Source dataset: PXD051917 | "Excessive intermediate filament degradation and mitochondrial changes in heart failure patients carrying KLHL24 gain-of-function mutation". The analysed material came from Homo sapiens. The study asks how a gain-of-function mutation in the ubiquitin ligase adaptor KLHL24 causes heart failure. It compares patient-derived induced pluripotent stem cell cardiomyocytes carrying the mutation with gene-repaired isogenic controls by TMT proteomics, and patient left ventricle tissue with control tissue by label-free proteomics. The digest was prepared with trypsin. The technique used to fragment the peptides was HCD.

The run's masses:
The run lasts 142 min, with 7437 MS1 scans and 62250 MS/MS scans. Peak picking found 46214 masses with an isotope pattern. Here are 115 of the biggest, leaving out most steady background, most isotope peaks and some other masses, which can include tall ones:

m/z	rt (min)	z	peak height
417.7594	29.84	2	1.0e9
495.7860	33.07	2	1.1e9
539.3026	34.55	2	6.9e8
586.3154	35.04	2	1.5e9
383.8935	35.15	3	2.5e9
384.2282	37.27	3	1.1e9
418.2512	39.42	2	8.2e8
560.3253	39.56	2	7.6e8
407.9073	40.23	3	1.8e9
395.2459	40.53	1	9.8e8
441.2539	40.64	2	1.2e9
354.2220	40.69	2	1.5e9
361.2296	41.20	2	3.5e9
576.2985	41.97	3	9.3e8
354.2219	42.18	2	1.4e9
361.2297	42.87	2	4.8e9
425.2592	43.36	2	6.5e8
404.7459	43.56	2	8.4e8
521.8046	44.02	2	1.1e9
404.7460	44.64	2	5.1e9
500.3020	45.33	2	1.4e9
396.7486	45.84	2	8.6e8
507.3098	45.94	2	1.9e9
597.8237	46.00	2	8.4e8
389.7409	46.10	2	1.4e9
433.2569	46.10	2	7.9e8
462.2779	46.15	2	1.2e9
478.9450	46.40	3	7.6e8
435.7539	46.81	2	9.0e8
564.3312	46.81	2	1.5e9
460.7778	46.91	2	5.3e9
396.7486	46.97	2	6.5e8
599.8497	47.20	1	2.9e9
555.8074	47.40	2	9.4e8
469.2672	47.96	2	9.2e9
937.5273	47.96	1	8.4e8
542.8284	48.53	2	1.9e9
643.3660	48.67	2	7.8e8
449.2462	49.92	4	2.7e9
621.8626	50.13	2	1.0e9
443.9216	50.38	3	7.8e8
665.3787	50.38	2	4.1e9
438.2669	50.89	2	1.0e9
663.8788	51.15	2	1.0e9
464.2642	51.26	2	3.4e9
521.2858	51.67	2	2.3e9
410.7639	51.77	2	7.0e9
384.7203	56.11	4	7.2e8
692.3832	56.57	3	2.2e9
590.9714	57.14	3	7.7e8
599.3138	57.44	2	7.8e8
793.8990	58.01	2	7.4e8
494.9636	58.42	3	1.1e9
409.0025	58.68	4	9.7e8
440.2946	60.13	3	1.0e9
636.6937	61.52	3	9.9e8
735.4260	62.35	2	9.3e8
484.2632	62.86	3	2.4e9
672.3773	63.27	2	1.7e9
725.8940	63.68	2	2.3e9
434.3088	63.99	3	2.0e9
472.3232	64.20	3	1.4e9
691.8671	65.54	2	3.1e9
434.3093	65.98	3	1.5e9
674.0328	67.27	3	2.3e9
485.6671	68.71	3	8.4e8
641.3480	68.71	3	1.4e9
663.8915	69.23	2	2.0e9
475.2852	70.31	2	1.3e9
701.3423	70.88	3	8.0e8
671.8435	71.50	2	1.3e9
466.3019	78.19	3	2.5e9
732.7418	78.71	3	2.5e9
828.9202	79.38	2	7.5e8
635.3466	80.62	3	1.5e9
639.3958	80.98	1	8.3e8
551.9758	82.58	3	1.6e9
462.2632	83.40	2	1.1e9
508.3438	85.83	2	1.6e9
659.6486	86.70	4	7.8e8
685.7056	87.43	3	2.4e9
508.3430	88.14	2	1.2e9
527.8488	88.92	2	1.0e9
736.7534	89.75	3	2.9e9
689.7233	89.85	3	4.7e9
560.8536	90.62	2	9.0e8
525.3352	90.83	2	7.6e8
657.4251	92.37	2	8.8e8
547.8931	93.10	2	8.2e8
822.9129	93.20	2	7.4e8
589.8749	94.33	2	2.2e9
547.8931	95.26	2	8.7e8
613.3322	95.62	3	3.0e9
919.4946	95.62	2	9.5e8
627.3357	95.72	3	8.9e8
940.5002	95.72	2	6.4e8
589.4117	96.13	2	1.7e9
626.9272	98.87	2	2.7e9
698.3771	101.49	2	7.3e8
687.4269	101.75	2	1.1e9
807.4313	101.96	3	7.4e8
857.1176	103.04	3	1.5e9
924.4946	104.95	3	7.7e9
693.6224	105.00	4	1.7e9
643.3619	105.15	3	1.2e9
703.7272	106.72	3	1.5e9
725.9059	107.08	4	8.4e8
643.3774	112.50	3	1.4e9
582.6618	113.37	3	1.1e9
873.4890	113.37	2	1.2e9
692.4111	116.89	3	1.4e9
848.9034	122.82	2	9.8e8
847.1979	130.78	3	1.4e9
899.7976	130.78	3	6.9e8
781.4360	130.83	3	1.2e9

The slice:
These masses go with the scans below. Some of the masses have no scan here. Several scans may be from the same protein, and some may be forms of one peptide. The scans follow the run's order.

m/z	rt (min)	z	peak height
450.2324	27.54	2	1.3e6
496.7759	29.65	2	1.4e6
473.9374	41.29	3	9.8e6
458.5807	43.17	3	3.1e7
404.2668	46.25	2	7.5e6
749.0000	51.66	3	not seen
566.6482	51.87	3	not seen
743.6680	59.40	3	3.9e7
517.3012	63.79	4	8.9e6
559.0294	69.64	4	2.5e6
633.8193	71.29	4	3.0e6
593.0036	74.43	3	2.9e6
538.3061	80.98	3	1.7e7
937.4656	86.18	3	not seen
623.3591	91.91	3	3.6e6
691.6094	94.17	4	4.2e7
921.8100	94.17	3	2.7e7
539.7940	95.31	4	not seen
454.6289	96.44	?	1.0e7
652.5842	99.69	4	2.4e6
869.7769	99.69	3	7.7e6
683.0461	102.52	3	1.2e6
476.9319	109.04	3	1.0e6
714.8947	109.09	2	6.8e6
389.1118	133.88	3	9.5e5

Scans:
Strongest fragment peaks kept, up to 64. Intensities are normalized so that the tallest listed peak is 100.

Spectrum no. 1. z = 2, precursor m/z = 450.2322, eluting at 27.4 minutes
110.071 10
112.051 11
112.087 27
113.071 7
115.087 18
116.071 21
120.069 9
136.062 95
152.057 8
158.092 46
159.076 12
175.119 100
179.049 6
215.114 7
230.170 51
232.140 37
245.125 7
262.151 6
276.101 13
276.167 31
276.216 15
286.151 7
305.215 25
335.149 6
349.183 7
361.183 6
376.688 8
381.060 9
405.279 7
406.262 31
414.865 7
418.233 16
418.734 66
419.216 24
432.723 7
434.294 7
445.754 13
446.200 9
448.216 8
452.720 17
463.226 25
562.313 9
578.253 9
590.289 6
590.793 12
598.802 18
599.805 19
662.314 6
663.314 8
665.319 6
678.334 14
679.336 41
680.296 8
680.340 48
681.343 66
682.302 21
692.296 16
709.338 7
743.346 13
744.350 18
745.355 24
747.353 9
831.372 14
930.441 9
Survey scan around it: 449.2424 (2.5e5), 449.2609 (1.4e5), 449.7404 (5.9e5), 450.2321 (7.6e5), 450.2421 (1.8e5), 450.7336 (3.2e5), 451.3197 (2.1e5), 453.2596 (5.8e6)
Candidate sequences: no peptide assigned

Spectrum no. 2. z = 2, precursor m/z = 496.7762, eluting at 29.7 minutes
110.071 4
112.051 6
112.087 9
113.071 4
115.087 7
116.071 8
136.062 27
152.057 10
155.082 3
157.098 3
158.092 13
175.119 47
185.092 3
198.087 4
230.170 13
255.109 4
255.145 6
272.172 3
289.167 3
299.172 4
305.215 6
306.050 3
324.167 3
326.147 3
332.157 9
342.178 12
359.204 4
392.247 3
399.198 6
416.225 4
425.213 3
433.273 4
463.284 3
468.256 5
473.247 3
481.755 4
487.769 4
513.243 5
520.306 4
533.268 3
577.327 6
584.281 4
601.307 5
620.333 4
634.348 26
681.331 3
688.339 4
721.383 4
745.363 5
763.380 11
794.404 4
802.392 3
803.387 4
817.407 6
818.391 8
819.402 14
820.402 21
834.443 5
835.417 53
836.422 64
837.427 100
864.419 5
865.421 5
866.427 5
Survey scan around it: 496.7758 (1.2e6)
Candidate sequences:
1. (tmtpro)-SAGGGPSR (fairly high)
Protein: E3 ubiquitin-protein ligase UHRF1 (UHRF1, Q96T88)
Ion assignments:
mz,ion
175.119,y1
359.204,y3
416.225,y4
473.247,y5
601.307,y7
392.247,b1
463.284,b2
520.306,b3
577.327,b4
634.348,b5
158.092,y1-NH3
342.178,y3-NH3
399.198,y4-NH3
513.243,y6-NH3
584.281,y7-NH3
487.769,precursor-H2O^2
112.087,imm(R-NH3)
305.215,tag ion

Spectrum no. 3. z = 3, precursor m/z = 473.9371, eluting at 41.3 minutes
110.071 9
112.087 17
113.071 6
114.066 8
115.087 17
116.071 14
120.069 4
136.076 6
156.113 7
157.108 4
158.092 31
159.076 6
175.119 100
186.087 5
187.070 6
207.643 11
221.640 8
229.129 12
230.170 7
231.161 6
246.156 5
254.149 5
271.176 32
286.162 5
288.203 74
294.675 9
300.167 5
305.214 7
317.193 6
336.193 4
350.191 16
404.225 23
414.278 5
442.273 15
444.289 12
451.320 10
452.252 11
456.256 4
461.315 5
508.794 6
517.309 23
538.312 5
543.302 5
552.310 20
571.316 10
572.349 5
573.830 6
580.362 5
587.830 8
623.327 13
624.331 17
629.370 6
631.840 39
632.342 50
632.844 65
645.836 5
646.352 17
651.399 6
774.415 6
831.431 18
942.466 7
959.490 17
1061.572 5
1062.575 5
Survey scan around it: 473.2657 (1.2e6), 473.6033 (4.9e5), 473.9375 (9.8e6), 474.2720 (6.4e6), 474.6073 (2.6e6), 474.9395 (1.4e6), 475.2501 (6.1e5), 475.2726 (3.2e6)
Candidate sequences:
1. (tmtpro)-RQGQELSAAR (high)
Protein: UBX domain-containing protein 1 (UBXN1, Q04323)
Ion assignments:
mz,ion
175.119,y1
246.156,y2
317.193,y3
404.225,y4
517.309,y5
646.352,y6
774.415,y7
831.431,y8
959.490,y9
461.315,b1
231.161,b1^2
452.252,b5^2
508.794,b6^2
552.310,b7^2
587.830,b8^2
157.108,y1-H2O
158.092,y1-NH3
229.129,y2-NH3
300.167,y3-NH3
942.466,y9-NH3
572.349,b2-NH3
629.370,b3-NH3
543.302,b7-H2O^2
112.087,imm(R-NH3)
305.214,tag ion

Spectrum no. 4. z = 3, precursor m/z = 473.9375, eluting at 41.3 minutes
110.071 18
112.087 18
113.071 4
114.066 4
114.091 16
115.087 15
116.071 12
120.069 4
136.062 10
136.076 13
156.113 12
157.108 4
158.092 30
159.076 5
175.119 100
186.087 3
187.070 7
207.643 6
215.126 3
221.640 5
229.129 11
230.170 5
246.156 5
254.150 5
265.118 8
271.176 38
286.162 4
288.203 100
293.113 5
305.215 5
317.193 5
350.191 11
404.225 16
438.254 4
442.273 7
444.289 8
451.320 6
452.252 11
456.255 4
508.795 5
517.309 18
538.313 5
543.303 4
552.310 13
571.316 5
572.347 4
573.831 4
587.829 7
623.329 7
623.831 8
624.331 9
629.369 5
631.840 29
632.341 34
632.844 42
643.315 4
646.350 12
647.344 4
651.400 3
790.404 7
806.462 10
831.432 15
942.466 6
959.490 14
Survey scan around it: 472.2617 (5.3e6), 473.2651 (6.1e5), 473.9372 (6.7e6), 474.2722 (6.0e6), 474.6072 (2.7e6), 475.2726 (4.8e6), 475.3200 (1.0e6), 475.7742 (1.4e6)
Same precursor as scan 3 and at about the same time. Recurring here: scan 3's y1, y2, y3, y4, y5, y6, y8 and y9.
Candidate sequences:
1. (tmtpro)-RQGQELSAAR (high)
Protein: UBX domain-containing protein 1 (UBXN1, Q04323)
Ion assignments:
mz,ion
175.119,y1
246.156,y2
317.193,y3
404.225,y4
517.309,y5
646.350,y6
831.432,y8
959.490,y9
452.252,b5^2
508.795,b6^2
552.310,b7^2
587.829,b8^2
157.108,y1-H2O
158.092,y1-NH3
229.129,y2-NH3
942.466,y9-NH3
572.347,b2-NH3
629.369,b3-NH3
543.303,b7-H2O^2
112.087,imm(R-NH3)
305.215,tag ion

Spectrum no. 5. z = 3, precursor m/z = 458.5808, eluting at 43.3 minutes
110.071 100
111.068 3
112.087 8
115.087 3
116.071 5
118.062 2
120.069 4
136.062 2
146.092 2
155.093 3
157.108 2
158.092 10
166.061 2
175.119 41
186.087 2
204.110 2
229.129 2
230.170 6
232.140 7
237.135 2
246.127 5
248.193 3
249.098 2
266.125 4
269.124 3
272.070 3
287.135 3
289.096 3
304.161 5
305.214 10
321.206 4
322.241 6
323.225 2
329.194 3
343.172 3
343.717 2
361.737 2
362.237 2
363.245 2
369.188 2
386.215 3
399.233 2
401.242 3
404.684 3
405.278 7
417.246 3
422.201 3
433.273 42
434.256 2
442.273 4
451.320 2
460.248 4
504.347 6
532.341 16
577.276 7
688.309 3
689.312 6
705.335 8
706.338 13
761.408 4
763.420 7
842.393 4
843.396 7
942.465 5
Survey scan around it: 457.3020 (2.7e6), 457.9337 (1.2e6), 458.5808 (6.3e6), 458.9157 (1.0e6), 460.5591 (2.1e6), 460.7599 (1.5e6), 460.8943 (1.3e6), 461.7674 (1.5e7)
Candidate sequences:
1. (tmtpro)-QVHQC(cam)IER (high)
Protein: Protein FAM136A (FAM136A, Q96C01)
Ion assignments:
mz,ion
175.119,y1
304.161,y2
417.246,y3
577.276,y4
705.335,y5
842.393,y6
433.273,b1
532.341,b2
399.233,b4^2
157.108,y1-H2O
158.092,y1-NH3
287.135,y2-NH3
688.309,y5-NH3
405.278,a1
504.347,a2
237.135,internal VH
266.125,internal HQ
289.096,internal QC(cam)
110.071,imm(H)
112.087,imm(R-NH3)
305.214,tag ion

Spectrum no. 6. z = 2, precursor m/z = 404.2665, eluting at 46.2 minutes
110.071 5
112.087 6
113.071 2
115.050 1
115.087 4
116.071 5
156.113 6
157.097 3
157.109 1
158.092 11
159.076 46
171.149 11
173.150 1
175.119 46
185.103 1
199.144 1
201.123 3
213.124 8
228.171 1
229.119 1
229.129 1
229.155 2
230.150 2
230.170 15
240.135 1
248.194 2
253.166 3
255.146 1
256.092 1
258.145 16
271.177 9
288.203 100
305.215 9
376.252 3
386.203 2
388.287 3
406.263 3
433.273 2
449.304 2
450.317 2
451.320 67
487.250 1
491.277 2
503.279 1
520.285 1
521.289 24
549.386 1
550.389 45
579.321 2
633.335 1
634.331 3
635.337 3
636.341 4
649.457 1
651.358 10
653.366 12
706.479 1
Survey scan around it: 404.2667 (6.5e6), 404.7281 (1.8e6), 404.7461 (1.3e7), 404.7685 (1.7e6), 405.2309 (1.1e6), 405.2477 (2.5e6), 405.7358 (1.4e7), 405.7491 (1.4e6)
Candidate sequences: unknown

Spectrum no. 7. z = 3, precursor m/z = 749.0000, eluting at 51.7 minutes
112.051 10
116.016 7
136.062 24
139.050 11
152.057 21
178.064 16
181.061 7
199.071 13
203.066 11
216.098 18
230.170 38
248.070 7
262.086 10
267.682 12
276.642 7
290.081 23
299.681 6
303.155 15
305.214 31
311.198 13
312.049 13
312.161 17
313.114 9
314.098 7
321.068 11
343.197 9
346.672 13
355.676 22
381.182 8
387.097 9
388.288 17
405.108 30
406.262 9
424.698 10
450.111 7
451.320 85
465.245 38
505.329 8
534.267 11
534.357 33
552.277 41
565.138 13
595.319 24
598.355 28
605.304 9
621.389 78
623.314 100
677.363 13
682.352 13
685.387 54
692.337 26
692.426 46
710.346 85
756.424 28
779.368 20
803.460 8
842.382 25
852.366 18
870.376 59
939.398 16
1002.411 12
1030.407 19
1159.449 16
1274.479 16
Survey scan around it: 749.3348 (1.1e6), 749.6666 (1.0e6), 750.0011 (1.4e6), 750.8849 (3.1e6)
Candidate sequences:
1. (tmtpro)-C(cam)SASC(cam)C(cam)EDSQASM(ox)K(tmtpro) (high)
Protein: Protein FAM136A (FAM136A, Q96C01)
Ion assignments:
mz,ion
451.320,y1
598.355,y2
299.681,y2^2
685.387,y3
343.197,y3^2
756.424,y4
465.245,b1
552.277,b2
623.314,b3
710.346,b4
870.376,b5
1030.407,b6
1159.449,b7
1274.479,b8
534.357,y2-CH4SO
267.682,y2-CH4SO^2
621.389,y3-CH4SO
311.198,y3-CH4SO^2
692.426,y4-CH4SO
534.267,b2-H2O
605.304,b3-H2O
692.337,b4-H2O
852.366,b5-H2O
595.319,a3
682.352,a4
842.382,a5
1002.411,a6
203.066,internal DS
216.098,internal SQ
248.070,internal SC(cam)
262.086,internal C(cam)E-CO
290.081,internal C(cam)E
321.068,internal C(cam)C(cam)
387.097,internal C(cam)ED-H2O
405.108,internal C(cam)ED
450.111,internal C(cam)C(cam)E
565.138,internal C(cam)C(cam)ED
305.214,tag ion

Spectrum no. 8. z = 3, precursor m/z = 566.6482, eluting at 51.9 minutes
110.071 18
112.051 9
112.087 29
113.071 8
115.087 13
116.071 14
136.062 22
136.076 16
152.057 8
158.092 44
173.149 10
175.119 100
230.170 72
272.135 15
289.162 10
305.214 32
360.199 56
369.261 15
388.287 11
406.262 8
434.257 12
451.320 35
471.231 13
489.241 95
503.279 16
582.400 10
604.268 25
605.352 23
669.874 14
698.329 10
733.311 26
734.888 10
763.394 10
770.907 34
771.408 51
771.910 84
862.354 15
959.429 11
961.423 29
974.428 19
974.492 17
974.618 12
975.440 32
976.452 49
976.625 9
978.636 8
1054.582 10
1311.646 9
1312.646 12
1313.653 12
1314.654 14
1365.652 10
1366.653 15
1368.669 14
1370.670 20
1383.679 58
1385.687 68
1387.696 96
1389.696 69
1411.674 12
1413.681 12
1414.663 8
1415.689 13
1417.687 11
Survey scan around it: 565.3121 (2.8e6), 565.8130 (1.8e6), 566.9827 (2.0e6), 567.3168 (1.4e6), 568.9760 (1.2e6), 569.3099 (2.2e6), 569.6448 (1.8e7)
Candidate sequences:
1. (tmtpro)-K(tmtpro)VEEDEAGGR (high)
Protein: Ubiquitin recognition factor in ER-associated degradation protein 1 (UFD1, Q92890)
Ion assignments:
mz,ion
175.119,y1
289.162,y3
360.199,y4
489.241,y5
604.268,y6
733.311,y7
862.354,y8
961.423,y9
369.261,b1^2
605.352,b5^2
669.874,b6^2
158.092,y1-NH3
272.135,y3-NH3
471.231,y5-H2O
112.087,imm(R-NH3)
305.214,tag ion

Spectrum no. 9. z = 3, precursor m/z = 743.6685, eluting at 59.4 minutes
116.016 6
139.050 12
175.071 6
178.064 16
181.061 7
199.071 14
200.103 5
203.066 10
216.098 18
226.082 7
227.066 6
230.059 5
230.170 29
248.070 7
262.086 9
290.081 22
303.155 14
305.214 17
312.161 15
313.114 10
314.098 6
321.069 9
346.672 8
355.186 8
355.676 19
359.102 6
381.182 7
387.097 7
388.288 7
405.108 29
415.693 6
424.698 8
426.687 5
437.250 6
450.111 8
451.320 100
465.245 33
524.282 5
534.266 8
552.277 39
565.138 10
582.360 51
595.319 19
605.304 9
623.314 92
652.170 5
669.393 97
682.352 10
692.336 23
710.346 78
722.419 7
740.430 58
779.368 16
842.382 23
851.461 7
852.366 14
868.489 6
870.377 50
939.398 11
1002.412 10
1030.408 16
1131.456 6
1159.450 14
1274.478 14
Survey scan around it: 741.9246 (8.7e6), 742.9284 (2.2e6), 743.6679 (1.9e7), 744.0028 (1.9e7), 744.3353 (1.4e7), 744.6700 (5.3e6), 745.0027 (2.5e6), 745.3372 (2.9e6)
Compared with scan 7, this peptide measures about 15.99 Da lighter. Shared peaks include scan 7's b2, b3, b4, b5, b6, b7, b8 and y1. Shifted by that mass: that scan's y2 to 582.360, y3 to 669.393, y4 to 740.430.
Candidate sequences:
1. (tmtpro)-C(cam)SASC(cam)C(cam)EDSQASMK(tmtpro) (high)
Protein: Protein FAM136A (FAM136A, Q96C01)
Ion assignments:
mz,ion
451.320,y1
582.360,y2
669.393,y3
740.430,y4
868.489,y5
465.245,b1
552.277,b2
623.314,b3
710.346,b4
870.377,b5
1030.408,b6
1159.450,b7
1274.478,b8
722.419,y4-H2O
851.461,y5-NH3
534.266,b2-H2O
605.304,b3-H2O
692.336,b4-H2O
852.366,b5-H2O
437.250,a1
524.282,a2
595.319,a3
682.352,a4
842.382,a5
1002.412,a6
1131.456,a7
175.071,internal DS-CO
200.103,internal QA
203.066,internal DS
216.098,internal SQ
230.059,internal SC(cam)-H2O
248.070,internal SC(cam)
262.086,internal C(cam)E-CO
290.081,internal C(cam)E
321.069,internal C(cam)C(cam)
387.097,internal C(cam)ED-H2O
405.108,internal C(cam)ED
450.111,internal C(cam)C(cam)E
565.138,internal C(cam)C(cam)ED
305.214,tag ion

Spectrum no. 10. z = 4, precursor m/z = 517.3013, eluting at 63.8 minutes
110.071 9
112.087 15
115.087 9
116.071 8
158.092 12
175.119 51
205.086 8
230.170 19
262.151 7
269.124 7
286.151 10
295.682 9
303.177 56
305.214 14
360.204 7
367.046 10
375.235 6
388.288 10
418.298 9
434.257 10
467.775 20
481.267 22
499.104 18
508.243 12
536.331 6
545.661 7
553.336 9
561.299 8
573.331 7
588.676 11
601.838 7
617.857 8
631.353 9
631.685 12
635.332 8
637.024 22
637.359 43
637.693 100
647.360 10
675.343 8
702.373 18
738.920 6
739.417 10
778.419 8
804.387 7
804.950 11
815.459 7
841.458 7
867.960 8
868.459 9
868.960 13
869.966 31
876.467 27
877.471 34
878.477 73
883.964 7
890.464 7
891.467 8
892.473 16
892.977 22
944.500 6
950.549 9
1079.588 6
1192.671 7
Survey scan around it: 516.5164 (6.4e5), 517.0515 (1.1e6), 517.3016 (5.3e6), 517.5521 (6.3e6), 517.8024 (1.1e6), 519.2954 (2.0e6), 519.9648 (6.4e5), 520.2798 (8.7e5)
Candidate sequences:
1. (tmtpro)-ERELELQK(tmtpro)EQR (high)
Protein: Spectrin alpha chain, non-erythrocytic 1 (SPTAN1, Q13813)
Ion assignments:
mz,ion
175.119,y1
303.177,y2
553.336,y6^2
617.857,y7^2
738.920,y9^2
434.257,b1
295.682,b2^2
360.204,b3^2
481.267,b5^2
601.838,b7^2
545.661,b8^3
588.676,b9^3
158.092,y1-NH3
286.151,y2-NH3
573.331,b2-NH3
702.373,b3-NH3
815.459,b4-NH3
944.500,b5-NH3
112.087,imm(R-NH3)
305.214,tag ion
739.417,y9^2+i

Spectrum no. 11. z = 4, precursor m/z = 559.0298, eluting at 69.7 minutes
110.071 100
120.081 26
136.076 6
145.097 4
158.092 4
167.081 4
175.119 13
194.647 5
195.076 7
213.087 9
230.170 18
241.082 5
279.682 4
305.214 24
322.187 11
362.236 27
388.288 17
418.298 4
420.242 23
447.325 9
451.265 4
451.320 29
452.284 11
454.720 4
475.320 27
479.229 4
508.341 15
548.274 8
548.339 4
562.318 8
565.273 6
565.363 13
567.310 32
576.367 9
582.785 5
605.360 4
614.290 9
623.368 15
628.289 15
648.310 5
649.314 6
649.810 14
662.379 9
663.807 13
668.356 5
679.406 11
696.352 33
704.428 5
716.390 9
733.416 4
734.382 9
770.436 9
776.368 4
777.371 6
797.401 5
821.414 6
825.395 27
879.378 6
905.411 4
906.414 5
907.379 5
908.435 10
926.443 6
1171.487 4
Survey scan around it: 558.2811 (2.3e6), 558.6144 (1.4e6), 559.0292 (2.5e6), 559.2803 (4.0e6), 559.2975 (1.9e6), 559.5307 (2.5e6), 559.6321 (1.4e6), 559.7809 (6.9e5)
Candidate sequences:
1. (tmtpro)-DFRDEQC(cam)AHFDGK(tmtpro) (high)
Protein: A disintegrin and metalloproteinase with thrombospondin motifs 9 (ADAMTS9, Q9P2N4)
Ion assignments:
mz,ion
451.320,y1
508.341,y2
623.368,y3
770.436,y4
420.242,b1
567.310,b2
548.274,b6^2
628.289,b7^2
663.807,b8^2
605.360,y3-H2O
821.414,b4-NH3
110.071,imm(H)
120.081,imm(F)
305.214,tag ion

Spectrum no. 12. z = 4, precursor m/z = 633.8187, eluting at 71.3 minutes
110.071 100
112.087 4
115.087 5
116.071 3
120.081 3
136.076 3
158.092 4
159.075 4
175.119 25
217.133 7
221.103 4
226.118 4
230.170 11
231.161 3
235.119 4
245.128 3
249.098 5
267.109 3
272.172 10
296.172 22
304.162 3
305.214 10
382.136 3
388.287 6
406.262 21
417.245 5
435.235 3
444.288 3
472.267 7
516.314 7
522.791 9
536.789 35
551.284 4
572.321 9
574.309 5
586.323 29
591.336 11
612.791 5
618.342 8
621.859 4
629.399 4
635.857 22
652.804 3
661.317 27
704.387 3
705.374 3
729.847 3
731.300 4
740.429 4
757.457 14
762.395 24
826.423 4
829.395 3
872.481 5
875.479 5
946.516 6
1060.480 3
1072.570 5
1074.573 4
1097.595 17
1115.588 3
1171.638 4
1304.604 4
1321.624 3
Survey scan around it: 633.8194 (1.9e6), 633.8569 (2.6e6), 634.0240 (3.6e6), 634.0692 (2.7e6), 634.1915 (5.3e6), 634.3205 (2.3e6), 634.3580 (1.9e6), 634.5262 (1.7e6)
Candidate sequences:
1. (tmtpro)-TPDSGLAQHPFQNEDYRPR (high)
Protein: A disintegrin and metalloproteinase with thrombospondin motifs 9 (ADAMTS9, Q9P2N4)
Ion assignments:
mz,ion
175.119,y1
272.172,y2
591.336,y4
296.172,y4^2
612.791,y9^2
1321.624,y10
661.317,y10^2
729.847,y11^2
829.395,y13^2
406.262,b1
618.342,b3
705.374,b4
762.395,b5
875.479,b6
946.516,b7
1074.573,b8
158.092,y1-NH3
574.309,y4-NH3
1060.480,y8-NH3
1304.604,y10-NH3
652.804,y10-NH3^2
217.133,internal PF-CO
235.119,internal HP
245.128,internal PF
731.300,internal PFQNED
110.071,imm(H)
112.087,imm(R-NH3)
120.081,imm(F)
136.076,imm(Y)
305.214,tag ion

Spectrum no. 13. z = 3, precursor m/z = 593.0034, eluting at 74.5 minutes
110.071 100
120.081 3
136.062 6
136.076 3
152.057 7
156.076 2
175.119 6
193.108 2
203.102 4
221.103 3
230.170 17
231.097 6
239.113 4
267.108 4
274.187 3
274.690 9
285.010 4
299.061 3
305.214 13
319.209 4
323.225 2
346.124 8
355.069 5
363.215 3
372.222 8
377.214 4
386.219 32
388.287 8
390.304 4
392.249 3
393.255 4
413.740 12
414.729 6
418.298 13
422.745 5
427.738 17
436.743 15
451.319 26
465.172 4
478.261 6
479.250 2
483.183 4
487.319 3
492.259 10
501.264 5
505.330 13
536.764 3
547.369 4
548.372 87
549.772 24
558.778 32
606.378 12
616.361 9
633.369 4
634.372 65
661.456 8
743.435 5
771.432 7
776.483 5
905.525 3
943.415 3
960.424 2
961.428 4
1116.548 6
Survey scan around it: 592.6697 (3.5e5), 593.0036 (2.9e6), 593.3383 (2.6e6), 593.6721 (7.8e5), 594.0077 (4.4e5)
Candidate sequences:
1. (tmtpro)-LSEHTEDLPK(tmtpro) (high)
Protein: Negative elongation factor A (NELFA, Q9H3P2)
Ion assignments:
mz,ion
451.319,y1
548.372,y2
274.690,y2^2
661.456,y3
776.483,y4
905.525,y5
418.298,b1
505.330,b2
634.372,b3
771.432,b4
386.219,b4^2
436.743,b5^2
501.264,b6^2
1116.548,b7
558.778,b7^2
487.319,b2-H2O
616.361,b3-H2O
377.214,b4-H2O^2
427.738,b5-H2O^2
492.259,b6-H2O^2
549.772,b7-H2O^2
390.304,a1
606.378,a3
743.435,a4
203.102,internal TE-CO
221.103,internal HT-H2O
231.097,internal TE
239.113,internal HT
267.108,internal EH
346.124,internal TED
483.183,internal HTED
110.071,imm(H)
305.214,tag ion

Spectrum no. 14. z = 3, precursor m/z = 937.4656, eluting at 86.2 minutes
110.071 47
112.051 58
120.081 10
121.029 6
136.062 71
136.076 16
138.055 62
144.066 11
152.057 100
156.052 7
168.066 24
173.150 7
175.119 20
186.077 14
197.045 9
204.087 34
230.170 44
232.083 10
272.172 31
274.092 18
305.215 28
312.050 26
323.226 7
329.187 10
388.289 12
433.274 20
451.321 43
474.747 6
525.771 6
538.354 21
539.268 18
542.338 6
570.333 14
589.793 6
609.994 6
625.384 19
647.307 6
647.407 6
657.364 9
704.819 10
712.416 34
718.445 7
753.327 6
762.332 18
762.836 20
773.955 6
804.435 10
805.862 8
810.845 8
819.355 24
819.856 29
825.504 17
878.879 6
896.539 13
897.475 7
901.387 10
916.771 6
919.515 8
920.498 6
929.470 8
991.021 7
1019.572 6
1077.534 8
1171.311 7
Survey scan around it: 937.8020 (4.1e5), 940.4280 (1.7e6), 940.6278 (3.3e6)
Candidate sequences:
1. (tmtpro)-QHSFSGETDDDNYLALSSSK(tmtpro) via the M+1 peak (high)
Protein: A disintegrin and metalloproteinase with thrombospondin motifs 9 (ADAMTS9, Q9P2N4)
Ion assignments:
mz,ion
451.321,y1
538.354,y2
625.384,y3
712.416,y4
825.504,y5
896.539,y6
433.274,b1
570.333,b2
657.364,b3
329.187,b3^2
804.435,b4
474.747,b6^2
1077.534,b7
539.268,b7^2
589.793,b8^2
647.307,b9^2
704.819,b10^2
762.332,b11^2
819.355,b12^2
753.327,b11-H2O^2
810.845,b12-NH3^2
542.338,a2
110.071,imm(H)
120.081,imm(F)
136.076,imm(Y)
305.215,tag ion
762.836,b11^2+i
819.856,b12^2+i

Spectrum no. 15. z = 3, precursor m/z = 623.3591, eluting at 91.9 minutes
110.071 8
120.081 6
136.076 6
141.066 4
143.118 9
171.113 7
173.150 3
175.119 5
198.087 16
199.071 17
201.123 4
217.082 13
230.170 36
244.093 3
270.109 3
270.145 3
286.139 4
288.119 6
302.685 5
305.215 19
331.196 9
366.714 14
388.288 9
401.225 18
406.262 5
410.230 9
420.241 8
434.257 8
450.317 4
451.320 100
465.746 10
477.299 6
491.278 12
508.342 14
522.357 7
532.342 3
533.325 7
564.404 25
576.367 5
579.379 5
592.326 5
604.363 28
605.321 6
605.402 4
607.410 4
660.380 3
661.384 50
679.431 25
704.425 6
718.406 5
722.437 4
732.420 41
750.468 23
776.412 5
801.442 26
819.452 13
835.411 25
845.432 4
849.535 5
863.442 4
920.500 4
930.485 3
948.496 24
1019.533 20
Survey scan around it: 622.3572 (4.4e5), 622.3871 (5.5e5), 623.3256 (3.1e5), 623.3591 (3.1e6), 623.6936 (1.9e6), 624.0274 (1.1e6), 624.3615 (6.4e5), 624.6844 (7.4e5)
Candidate sequences:
1. (tmtpro)-EGLGASEAVADIK(tmtpro) (high)
Protein: Nitric oxide-associated protein 1 (NOA1, Q8NC60)
Ion assignments:
mz,ion
451.320,y1
564.404,y2
679.431,y3
750.468,y4
849.535,y5
434.257,b1
491.278,b2
604.363,b3
661.384,b4
732.420,b5
819.452,b6
948.496,b7
1019.533,b8
801.442,b6-H2O
930.485,b7-H2O
406.262,a1
576.367,a3
704.425,a5
920.500,a7
143.118,internal GL-CO
171.113,internal GL
199.071,internal SE-H2O
217.082,internal SE
270.109,internal ASE-H2O
286.139,internal VAD
288.119,internal ASE
305.215,tag ion

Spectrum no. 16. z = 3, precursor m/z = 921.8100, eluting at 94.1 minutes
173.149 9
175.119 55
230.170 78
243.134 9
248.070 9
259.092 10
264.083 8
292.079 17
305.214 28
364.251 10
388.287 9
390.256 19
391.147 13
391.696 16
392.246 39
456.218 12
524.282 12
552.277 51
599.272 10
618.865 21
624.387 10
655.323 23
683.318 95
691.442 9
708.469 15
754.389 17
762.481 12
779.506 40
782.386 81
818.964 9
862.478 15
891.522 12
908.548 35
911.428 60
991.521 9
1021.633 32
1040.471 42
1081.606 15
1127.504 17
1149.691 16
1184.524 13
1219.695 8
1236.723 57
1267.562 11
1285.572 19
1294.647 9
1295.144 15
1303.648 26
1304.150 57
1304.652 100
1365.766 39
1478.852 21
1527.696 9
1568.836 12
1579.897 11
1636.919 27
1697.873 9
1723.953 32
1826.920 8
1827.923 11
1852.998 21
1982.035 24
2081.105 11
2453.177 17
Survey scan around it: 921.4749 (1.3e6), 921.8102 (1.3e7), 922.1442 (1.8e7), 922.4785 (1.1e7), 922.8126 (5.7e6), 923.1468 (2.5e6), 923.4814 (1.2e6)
Candidate sequences:
1. (tmtpro)-SC(cam)MVEESGTLESQLEATK(tmtpro)R (high)
Protein: Spectrin alpha chain, non-erythrocytic 1 (SPTAN1, Q13813)
Ion assignments:
mz,ion
175.119,y1
708.469,y3
779.506,y4
390.256,y4^2
908.548,y5
1021.633,y6
1149.691,y7
1236.723,y8
618.865,y8^2
1365.766,y9
1478.852,y10
1579.897,y11
1636.919,y12
818.964,y12^2
1723.953,y13
862.478,y13^2
1852.998,y14
1982.035,y15
991.521,y15^2
2081.105,y16
392.246,b1
552.277,b2
683.318,b3
782.386,b4
911.428,b5
1040.471,b6
1127.504,b7
1184.524,b8
1285.572,b9
1527.696,b11
1295.144,b18^2
691.442,y3-NH3
762.481,y4-NH3
891.522,y5-NH3
1219.695,y8-NH3
1267.562,b9-H2O
364.251,a1
524.282,a2
655.323,a3
754.389,a4
243.134,internal LE
259.092,internal EE
264.083,internal C(cam)M-CO
292.079,internal C(cam)M
391.147,internal C(cam)MV
305.214,tag ion

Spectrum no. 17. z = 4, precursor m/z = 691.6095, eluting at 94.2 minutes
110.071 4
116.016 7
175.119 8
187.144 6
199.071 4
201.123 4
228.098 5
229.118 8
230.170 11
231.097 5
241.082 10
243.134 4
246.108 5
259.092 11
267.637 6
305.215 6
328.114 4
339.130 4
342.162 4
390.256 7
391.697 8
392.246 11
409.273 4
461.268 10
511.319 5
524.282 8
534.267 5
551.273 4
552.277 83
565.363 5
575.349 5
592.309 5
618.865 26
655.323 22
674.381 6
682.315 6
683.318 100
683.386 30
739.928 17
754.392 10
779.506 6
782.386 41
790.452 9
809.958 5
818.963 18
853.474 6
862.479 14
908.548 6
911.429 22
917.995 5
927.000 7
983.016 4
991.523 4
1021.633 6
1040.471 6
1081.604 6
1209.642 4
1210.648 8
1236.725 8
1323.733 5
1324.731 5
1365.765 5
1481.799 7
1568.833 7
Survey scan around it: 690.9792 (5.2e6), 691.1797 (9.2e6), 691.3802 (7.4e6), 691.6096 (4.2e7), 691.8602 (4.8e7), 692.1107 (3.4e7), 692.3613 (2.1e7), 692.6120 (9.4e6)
Same neutral mass as scan 16, in a different charge state and at about the same time. Recurring here: that scan's y5, y6, y8, y8^2, y9, y12^2, y13^2 and y15^2.
Candidate sequences:
1. (tmtpro)-SC(cam)MVEESGTLESQLEATK(tmtpro)R (high)
Protein: Spectrin alpha chain, non-erythrocytic 1 (SPTAN1, Q13813)
Ion assignments:
mz,ion
175.119,y1
779.506,y4
390.256,y4^2
908.548,y5
1021.633,y6
511.319,y6^2
575.349,y7^2
1236.725,y8
618.865,y8^2
1365.765,y9
683.386,y9^2
739.928,y10^2
790.452,y11^2
818.963,y12^2
862.479,y13^2
927.000,y14^2
991.523,y15^2
392.246,b1
552.277,b2
683.318,b3
782.386,b4
911.429,b5
1040.471,b6
674.381,y9-H2O^2
809.958,y12-H2O^2
853.474,y13-H2O^2
917.995,y14-H2O^2
983.016,y15-NH3^2
534.267,b2-H2O
524.282,a2
655.323,a3
754.392,a4
201.123,internal VE-CO
228.098,internal SGT-H2O
229.118,internal VE
231.097,internal EE-CO
241.082,internal EE-H2O
243.134,internal LE
246.108,internal SGT
259.092,internal EE
305.215,tag ion

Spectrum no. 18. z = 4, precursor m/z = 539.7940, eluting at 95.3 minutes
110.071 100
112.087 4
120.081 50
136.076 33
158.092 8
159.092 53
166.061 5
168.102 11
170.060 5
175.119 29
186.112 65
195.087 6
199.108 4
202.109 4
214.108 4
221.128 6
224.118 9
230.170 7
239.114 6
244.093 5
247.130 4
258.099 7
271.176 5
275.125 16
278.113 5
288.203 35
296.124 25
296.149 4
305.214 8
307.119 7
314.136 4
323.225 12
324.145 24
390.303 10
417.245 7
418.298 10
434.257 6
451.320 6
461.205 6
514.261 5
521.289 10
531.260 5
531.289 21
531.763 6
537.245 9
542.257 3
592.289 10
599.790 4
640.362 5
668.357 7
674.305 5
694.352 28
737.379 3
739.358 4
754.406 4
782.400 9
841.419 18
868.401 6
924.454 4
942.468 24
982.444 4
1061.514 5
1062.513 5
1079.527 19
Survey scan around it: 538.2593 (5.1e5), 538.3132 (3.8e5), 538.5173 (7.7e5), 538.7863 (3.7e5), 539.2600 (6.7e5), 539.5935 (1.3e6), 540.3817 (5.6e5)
Candidate sequences: no reliable match

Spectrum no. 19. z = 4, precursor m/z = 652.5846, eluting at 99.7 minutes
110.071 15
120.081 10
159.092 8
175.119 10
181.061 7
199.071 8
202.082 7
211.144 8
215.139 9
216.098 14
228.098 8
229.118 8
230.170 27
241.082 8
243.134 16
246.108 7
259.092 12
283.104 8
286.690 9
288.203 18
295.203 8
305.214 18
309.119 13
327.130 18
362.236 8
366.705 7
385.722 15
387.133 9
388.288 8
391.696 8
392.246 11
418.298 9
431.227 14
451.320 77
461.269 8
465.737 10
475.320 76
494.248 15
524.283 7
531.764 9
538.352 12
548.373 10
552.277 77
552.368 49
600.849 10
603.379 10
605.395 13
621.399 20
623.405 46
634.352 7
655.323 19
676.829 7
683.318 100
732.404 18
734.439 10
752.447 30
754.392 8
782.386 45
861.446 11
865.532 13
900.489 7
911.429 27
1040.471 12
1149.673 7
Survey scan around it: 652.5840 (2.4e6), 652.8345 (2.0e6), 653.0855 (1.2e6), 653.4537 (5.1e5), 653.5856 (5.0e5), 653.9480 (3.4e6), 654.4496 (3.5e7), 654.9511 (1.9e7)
Compared with scan 16, the neutral mass is about 156.10 Da lighter. The peaks in common include that scan's b1, b2, b3, b4, b5 and b6. Shifted by that mass: that scan's y3 to 552.368 (y2 here), y4 to 623.405 (y3 here), y5 to 752.447 (y4 here), y6 to 865.532 (y5 here).
Candidate sequences:
1. (tmtpro)-SC(cam)MVEESGTLESQLEATK(tmtpro) (high)
Protein: Spectrin alpha chain, non-erythrocytic 1 (SPTAN1, Q13813)
Ion assignments:
mz,ion
451.320,y1
552.368,y2
623.405,y3
752.447,y4
865.532,y5
392.246,b1
552.277,b2
683.318,b3
782.386,b4
911.429,b5
1040.471,b6
605.395,y3-H2O
734.439,y4-H2O
732.404,y11-NH3^2
524.283,a2
655.323,a3
754.392,a4
215.139,internal TL
216.098,internal SQ
228.098,internal SGT-H2O
229.118,internal VE
241.082,internal EE-H2O
243.134,internal LE
246.108,internal SGT
259.092,internal EE
305.214,tag ion

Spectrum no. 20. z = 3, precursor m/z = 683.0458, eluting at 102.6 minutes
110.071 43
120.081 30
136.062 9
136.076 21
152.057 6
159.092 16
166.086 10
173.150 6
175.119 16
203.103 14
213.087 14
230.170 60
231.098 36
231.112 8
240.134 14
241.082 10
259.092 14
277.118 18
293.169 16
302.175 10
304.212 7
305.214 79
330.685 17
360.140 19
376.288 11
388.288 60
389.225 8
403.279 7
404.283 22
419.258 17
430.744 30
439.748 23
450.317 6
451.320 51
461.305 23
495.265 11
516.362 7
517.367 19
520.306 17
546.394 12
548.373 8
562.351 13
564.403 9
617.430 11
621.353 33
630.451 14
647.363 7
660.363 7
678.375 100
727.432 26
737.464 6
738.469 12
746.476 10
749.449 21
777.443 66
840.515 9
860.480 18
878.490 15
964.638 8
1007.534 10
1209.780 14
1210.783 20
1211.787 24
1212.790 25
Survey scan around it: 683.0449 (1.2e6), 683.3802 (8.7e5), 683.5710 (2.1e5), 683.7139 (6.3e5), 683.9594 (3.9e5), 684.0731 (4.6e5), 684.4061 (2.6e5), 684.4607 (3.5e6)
Candidate sequences:
1. (tmtpro)-NTTGVTEEALK(tmtpro)EF (high)
Protein: Spectrin alpha chain, non-erythrocytic 1 (SPTAN1, Q13813)
Ion assignments:
mz,ion
166.086,y1
727.432,y3
840.515,y4
419.258,b1
520.306,b2
621.353,b3
678.375,b4
777.443,b5
878.490,b6
1007.534,b7
277.118,y2-H2O
660.363,b4-H2O
860.480,b6-H2O
749.449,a5
360.140,internal TEE
617.430,internal ALK(tmtpro)
746.476,internal EALK(tmtpro)
120.081,imm(F)
305.214,tag ion

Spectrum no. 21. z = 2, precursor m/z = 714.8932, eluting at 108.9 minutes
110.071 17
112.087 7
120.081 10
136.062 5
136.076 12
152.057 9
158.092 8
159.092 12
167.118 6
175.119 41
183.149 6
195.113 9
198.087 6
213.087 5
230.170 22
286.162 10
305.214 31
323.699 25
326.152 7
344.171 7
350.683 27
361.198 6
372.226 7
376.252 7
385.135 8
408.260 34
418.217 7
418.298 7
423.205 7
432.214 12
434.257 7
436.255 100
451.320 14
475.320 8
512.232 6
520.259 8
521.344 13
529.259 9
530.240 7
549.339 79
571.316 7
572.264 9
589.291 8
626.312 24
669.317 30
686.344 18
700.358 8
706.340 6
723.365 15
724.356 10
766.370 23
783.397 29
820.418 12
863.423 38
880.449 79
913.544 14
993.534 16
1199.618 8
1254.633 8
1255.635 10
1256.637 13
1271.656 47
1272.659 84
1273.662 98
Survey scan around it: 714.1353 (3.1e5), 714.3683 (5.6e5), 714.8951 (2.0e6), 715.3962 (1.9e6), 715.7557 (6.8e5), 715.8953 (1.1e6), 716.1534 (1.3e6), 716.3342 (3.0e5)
Candidate sequences:
1. (tmtpro)-MLPPPPMWR (high)
Protein: RNA-binding protein with serine-rich domain 1 (RNPS1, Q15287)
Ion assignments:
mz,ion
175.119,y1
361.198,y2
589.291,y4
686.344,y5
783.397,y6
880.449,y7
993.534,y8
436.255,b1
549.339,b2
158.092,y1-NH3
344.171,y2-NH3
572.264,y4-NH3
669.317,y5-NH3
766.370,y6-NH3
863.423,y7-NH3
432.214,y7-NH3^2
408.260,a1
521.344,a2
167.118,internal PP-CO
195.113,internal PP
326.152,internal PPM
423.205,internal PPPM
512.232,internal PPMW
520.259,internal PPPPM
706.340,internal PPPPMW
112.087,imm(R-NH3)
159.092,imm(W)
305.214,tag ion

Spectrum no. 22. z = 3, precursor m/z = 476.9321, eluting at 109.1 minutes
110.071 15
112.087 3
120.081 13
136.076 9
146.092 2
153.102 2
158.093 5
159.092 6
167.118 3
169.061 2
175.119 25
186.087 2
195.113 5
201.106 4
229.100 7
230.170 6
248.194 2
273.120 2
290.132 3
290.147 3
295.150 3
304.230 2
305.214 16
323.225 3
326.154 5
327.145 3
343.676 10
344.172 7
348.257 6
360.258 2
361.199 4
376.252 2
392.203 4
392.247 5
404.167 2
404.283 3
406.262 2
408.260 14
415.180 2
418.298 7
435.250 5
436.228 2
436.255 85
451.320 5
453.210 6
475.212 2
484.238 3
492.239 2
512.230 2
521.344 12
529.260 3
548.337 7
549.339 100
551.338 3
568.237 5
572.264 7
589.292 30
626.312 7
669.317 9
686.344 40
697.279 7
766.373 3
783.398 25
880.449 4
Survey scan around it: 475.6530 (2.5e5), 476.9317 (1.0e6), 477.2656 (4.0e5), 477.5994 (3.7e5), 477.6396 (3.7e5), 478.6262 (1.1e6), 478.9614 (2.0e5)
Same neutral mass as scan 21, at another charge and at about the same time. Recurring here: scan 21's b1, b2, y1, y2, y4, y5, y6 and y7.
Candidate sequences:
1. (tmtpro)-MLPPPPMWR (high)
Protein: RNA-binding protein with serine-rich domain 1 (RNPS1, Q15287)
Ion assignments:
mz,ion
175.119,y1
361.199,y2
492.239,y3
589.292,y4
295.150,y4^2
686.344,y5
343.676,y5^2
783.398,y6
392.203,y6^2
880.449,y7
436.255,b1
549.339,b2
158.093,y1-NH3
344.172,y2-NH3
475.212,y3-NH3
572.264,y4-NH3
669.317,y5-NH3
766.373,y6-NH3
408.260,a1
521.344,a2
167.118,internal PP-CO
195.113,internal PP
201.106,internal PM-CO
229.100,internal PM
326.154,internal PPM
415.180,internal PMW
512.230,internal PPMW
112.087,imm(R-NH3)
159.092,imm(W)
305.214,tag ion

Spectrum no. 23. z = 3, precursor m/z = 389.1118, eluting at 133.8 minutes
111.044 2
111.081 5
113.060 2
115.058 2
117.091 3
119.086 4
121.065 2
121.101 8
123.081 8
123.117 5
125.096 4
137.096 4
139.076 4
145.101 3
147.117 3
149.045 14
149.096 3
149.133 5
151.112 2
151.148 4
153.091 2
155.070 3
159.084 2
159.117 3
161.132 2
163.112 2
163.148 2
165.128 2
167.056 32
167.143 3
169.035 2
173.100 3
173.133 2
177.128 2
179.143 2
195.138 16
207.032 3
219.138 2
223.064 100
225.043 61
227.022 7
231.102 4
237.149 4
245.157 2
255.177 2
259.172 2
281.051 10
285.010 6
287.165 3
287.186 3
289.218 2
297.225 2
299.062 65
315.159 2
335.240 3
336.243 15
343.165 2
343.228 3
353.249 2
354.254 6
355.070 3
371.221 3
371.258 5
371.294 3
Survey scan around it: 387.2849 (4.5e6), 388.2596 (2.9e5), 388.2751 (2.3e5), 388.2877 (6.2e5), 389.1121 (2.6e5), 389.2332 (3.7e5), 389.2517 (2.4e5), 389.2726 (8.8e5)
Candidate sequences: none found

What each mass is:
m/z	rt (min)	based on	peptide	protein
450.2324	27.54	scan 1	unlabelled	-
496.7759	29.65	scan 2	(tmtpro)-SAGGGPSR	UHRF1
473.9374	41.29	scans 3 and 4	(tmtpro)-RQGQELSAAR	UBXN1
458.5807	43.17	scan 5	(tmtpro)-QVHQC(cam)IER	FAM136A
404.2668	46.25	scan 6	unlabelled	-
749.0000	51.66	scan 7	(tmtpro)-C(cam)SASC(cam)C(cam)EDSQASM(ox)K(tmtpro)	FAM136A
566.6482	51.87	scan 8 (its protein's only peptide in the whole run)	(tmtpro)-K(tmtpro)VEEDEAGGR	UFD1 (rests on one peptide)
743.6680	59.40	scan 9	(tmtpro)-C(cam)SASC(cam)C(cam)EDSQASMK(tmtpro)	FAM136A
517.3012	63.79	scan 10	(tmtpro)-ERELELQK(tmtpro)EQR	SPTAN1
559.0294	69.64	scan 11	(tmtpro)-DFRDEQC(cam)AHFDGK(tmtpro)	ADAMTS9
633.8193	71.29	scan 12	(tmtpro)-TPDSGLAQHPFQNEDYRPR	ADAMTS9
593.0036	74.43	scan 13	(tmtpro)-LSEHTEDLPK(tmtpro)	NELFA
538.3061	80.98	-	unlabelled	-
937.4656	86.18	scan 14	(tmtpro)-QHSFSGETDDDNYLALSSSK(tmtpro) via the M+1 peak	ADAMTS9
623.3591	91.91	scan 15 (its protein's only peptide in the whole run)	(tmtpro)-EGLGASEAVADIK(tmtpro)	NOA1 (rests on one peptide)
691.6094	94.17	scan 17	(tmtpro)-SC(cam)MVEESGTLESQLEATK(tmtpro)R	SPTAN1
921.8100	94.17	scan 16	(tmtpro)-SC(cam)MVEESGTLESQLEATK(tmtpro)R	SPTAN1
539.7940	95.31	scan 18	unlabelled	-
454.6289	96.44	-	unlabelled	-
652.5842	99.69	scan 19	(tmtpro)-SC(cam)MVEESGTLESQLEATK(tmtpro)	SPTAN1
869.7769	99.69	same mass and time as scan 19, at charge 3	(tmtpro)-SC(cam)MVEESGTLESQLEATK(tmtpro)	SPTAN1
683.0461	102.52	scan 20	(tmtpro)-NTTGVTEEALK(tmtpro)EF	SPTAN1
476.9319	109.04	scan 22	(tmtpro)-MLPPPPMWR	RNPS1
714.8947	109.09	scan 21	(tmtpro)-MLPPPPMWR	RNPS1
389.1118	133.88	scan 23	unlabelled	-

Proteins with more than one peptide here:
- Scans 5, 7 and 9: 2 peptides of Protein FAM136A (FAM136A, Q96C01). These scans cover residues 35-56 of its 138 residues.
- Scans 10, 16, 17, 19 and 20: 4 peptides of Spectrin alpha chain, non-erythrocytic 1 (SPTAN1, Q13813). These scans cover residues 2188-2198, 2232-2250 and 2316-2328 of its 2472 residues.
- Scans 11, 12 and 14: 3 peptides of A disintegrin and metalloproteinase with thrombospondin motifs 9 (ADAMTS9, Q9P2N4). These scans cover residues 648-660, 783-802 and 1299-1317 of its 1935 residues.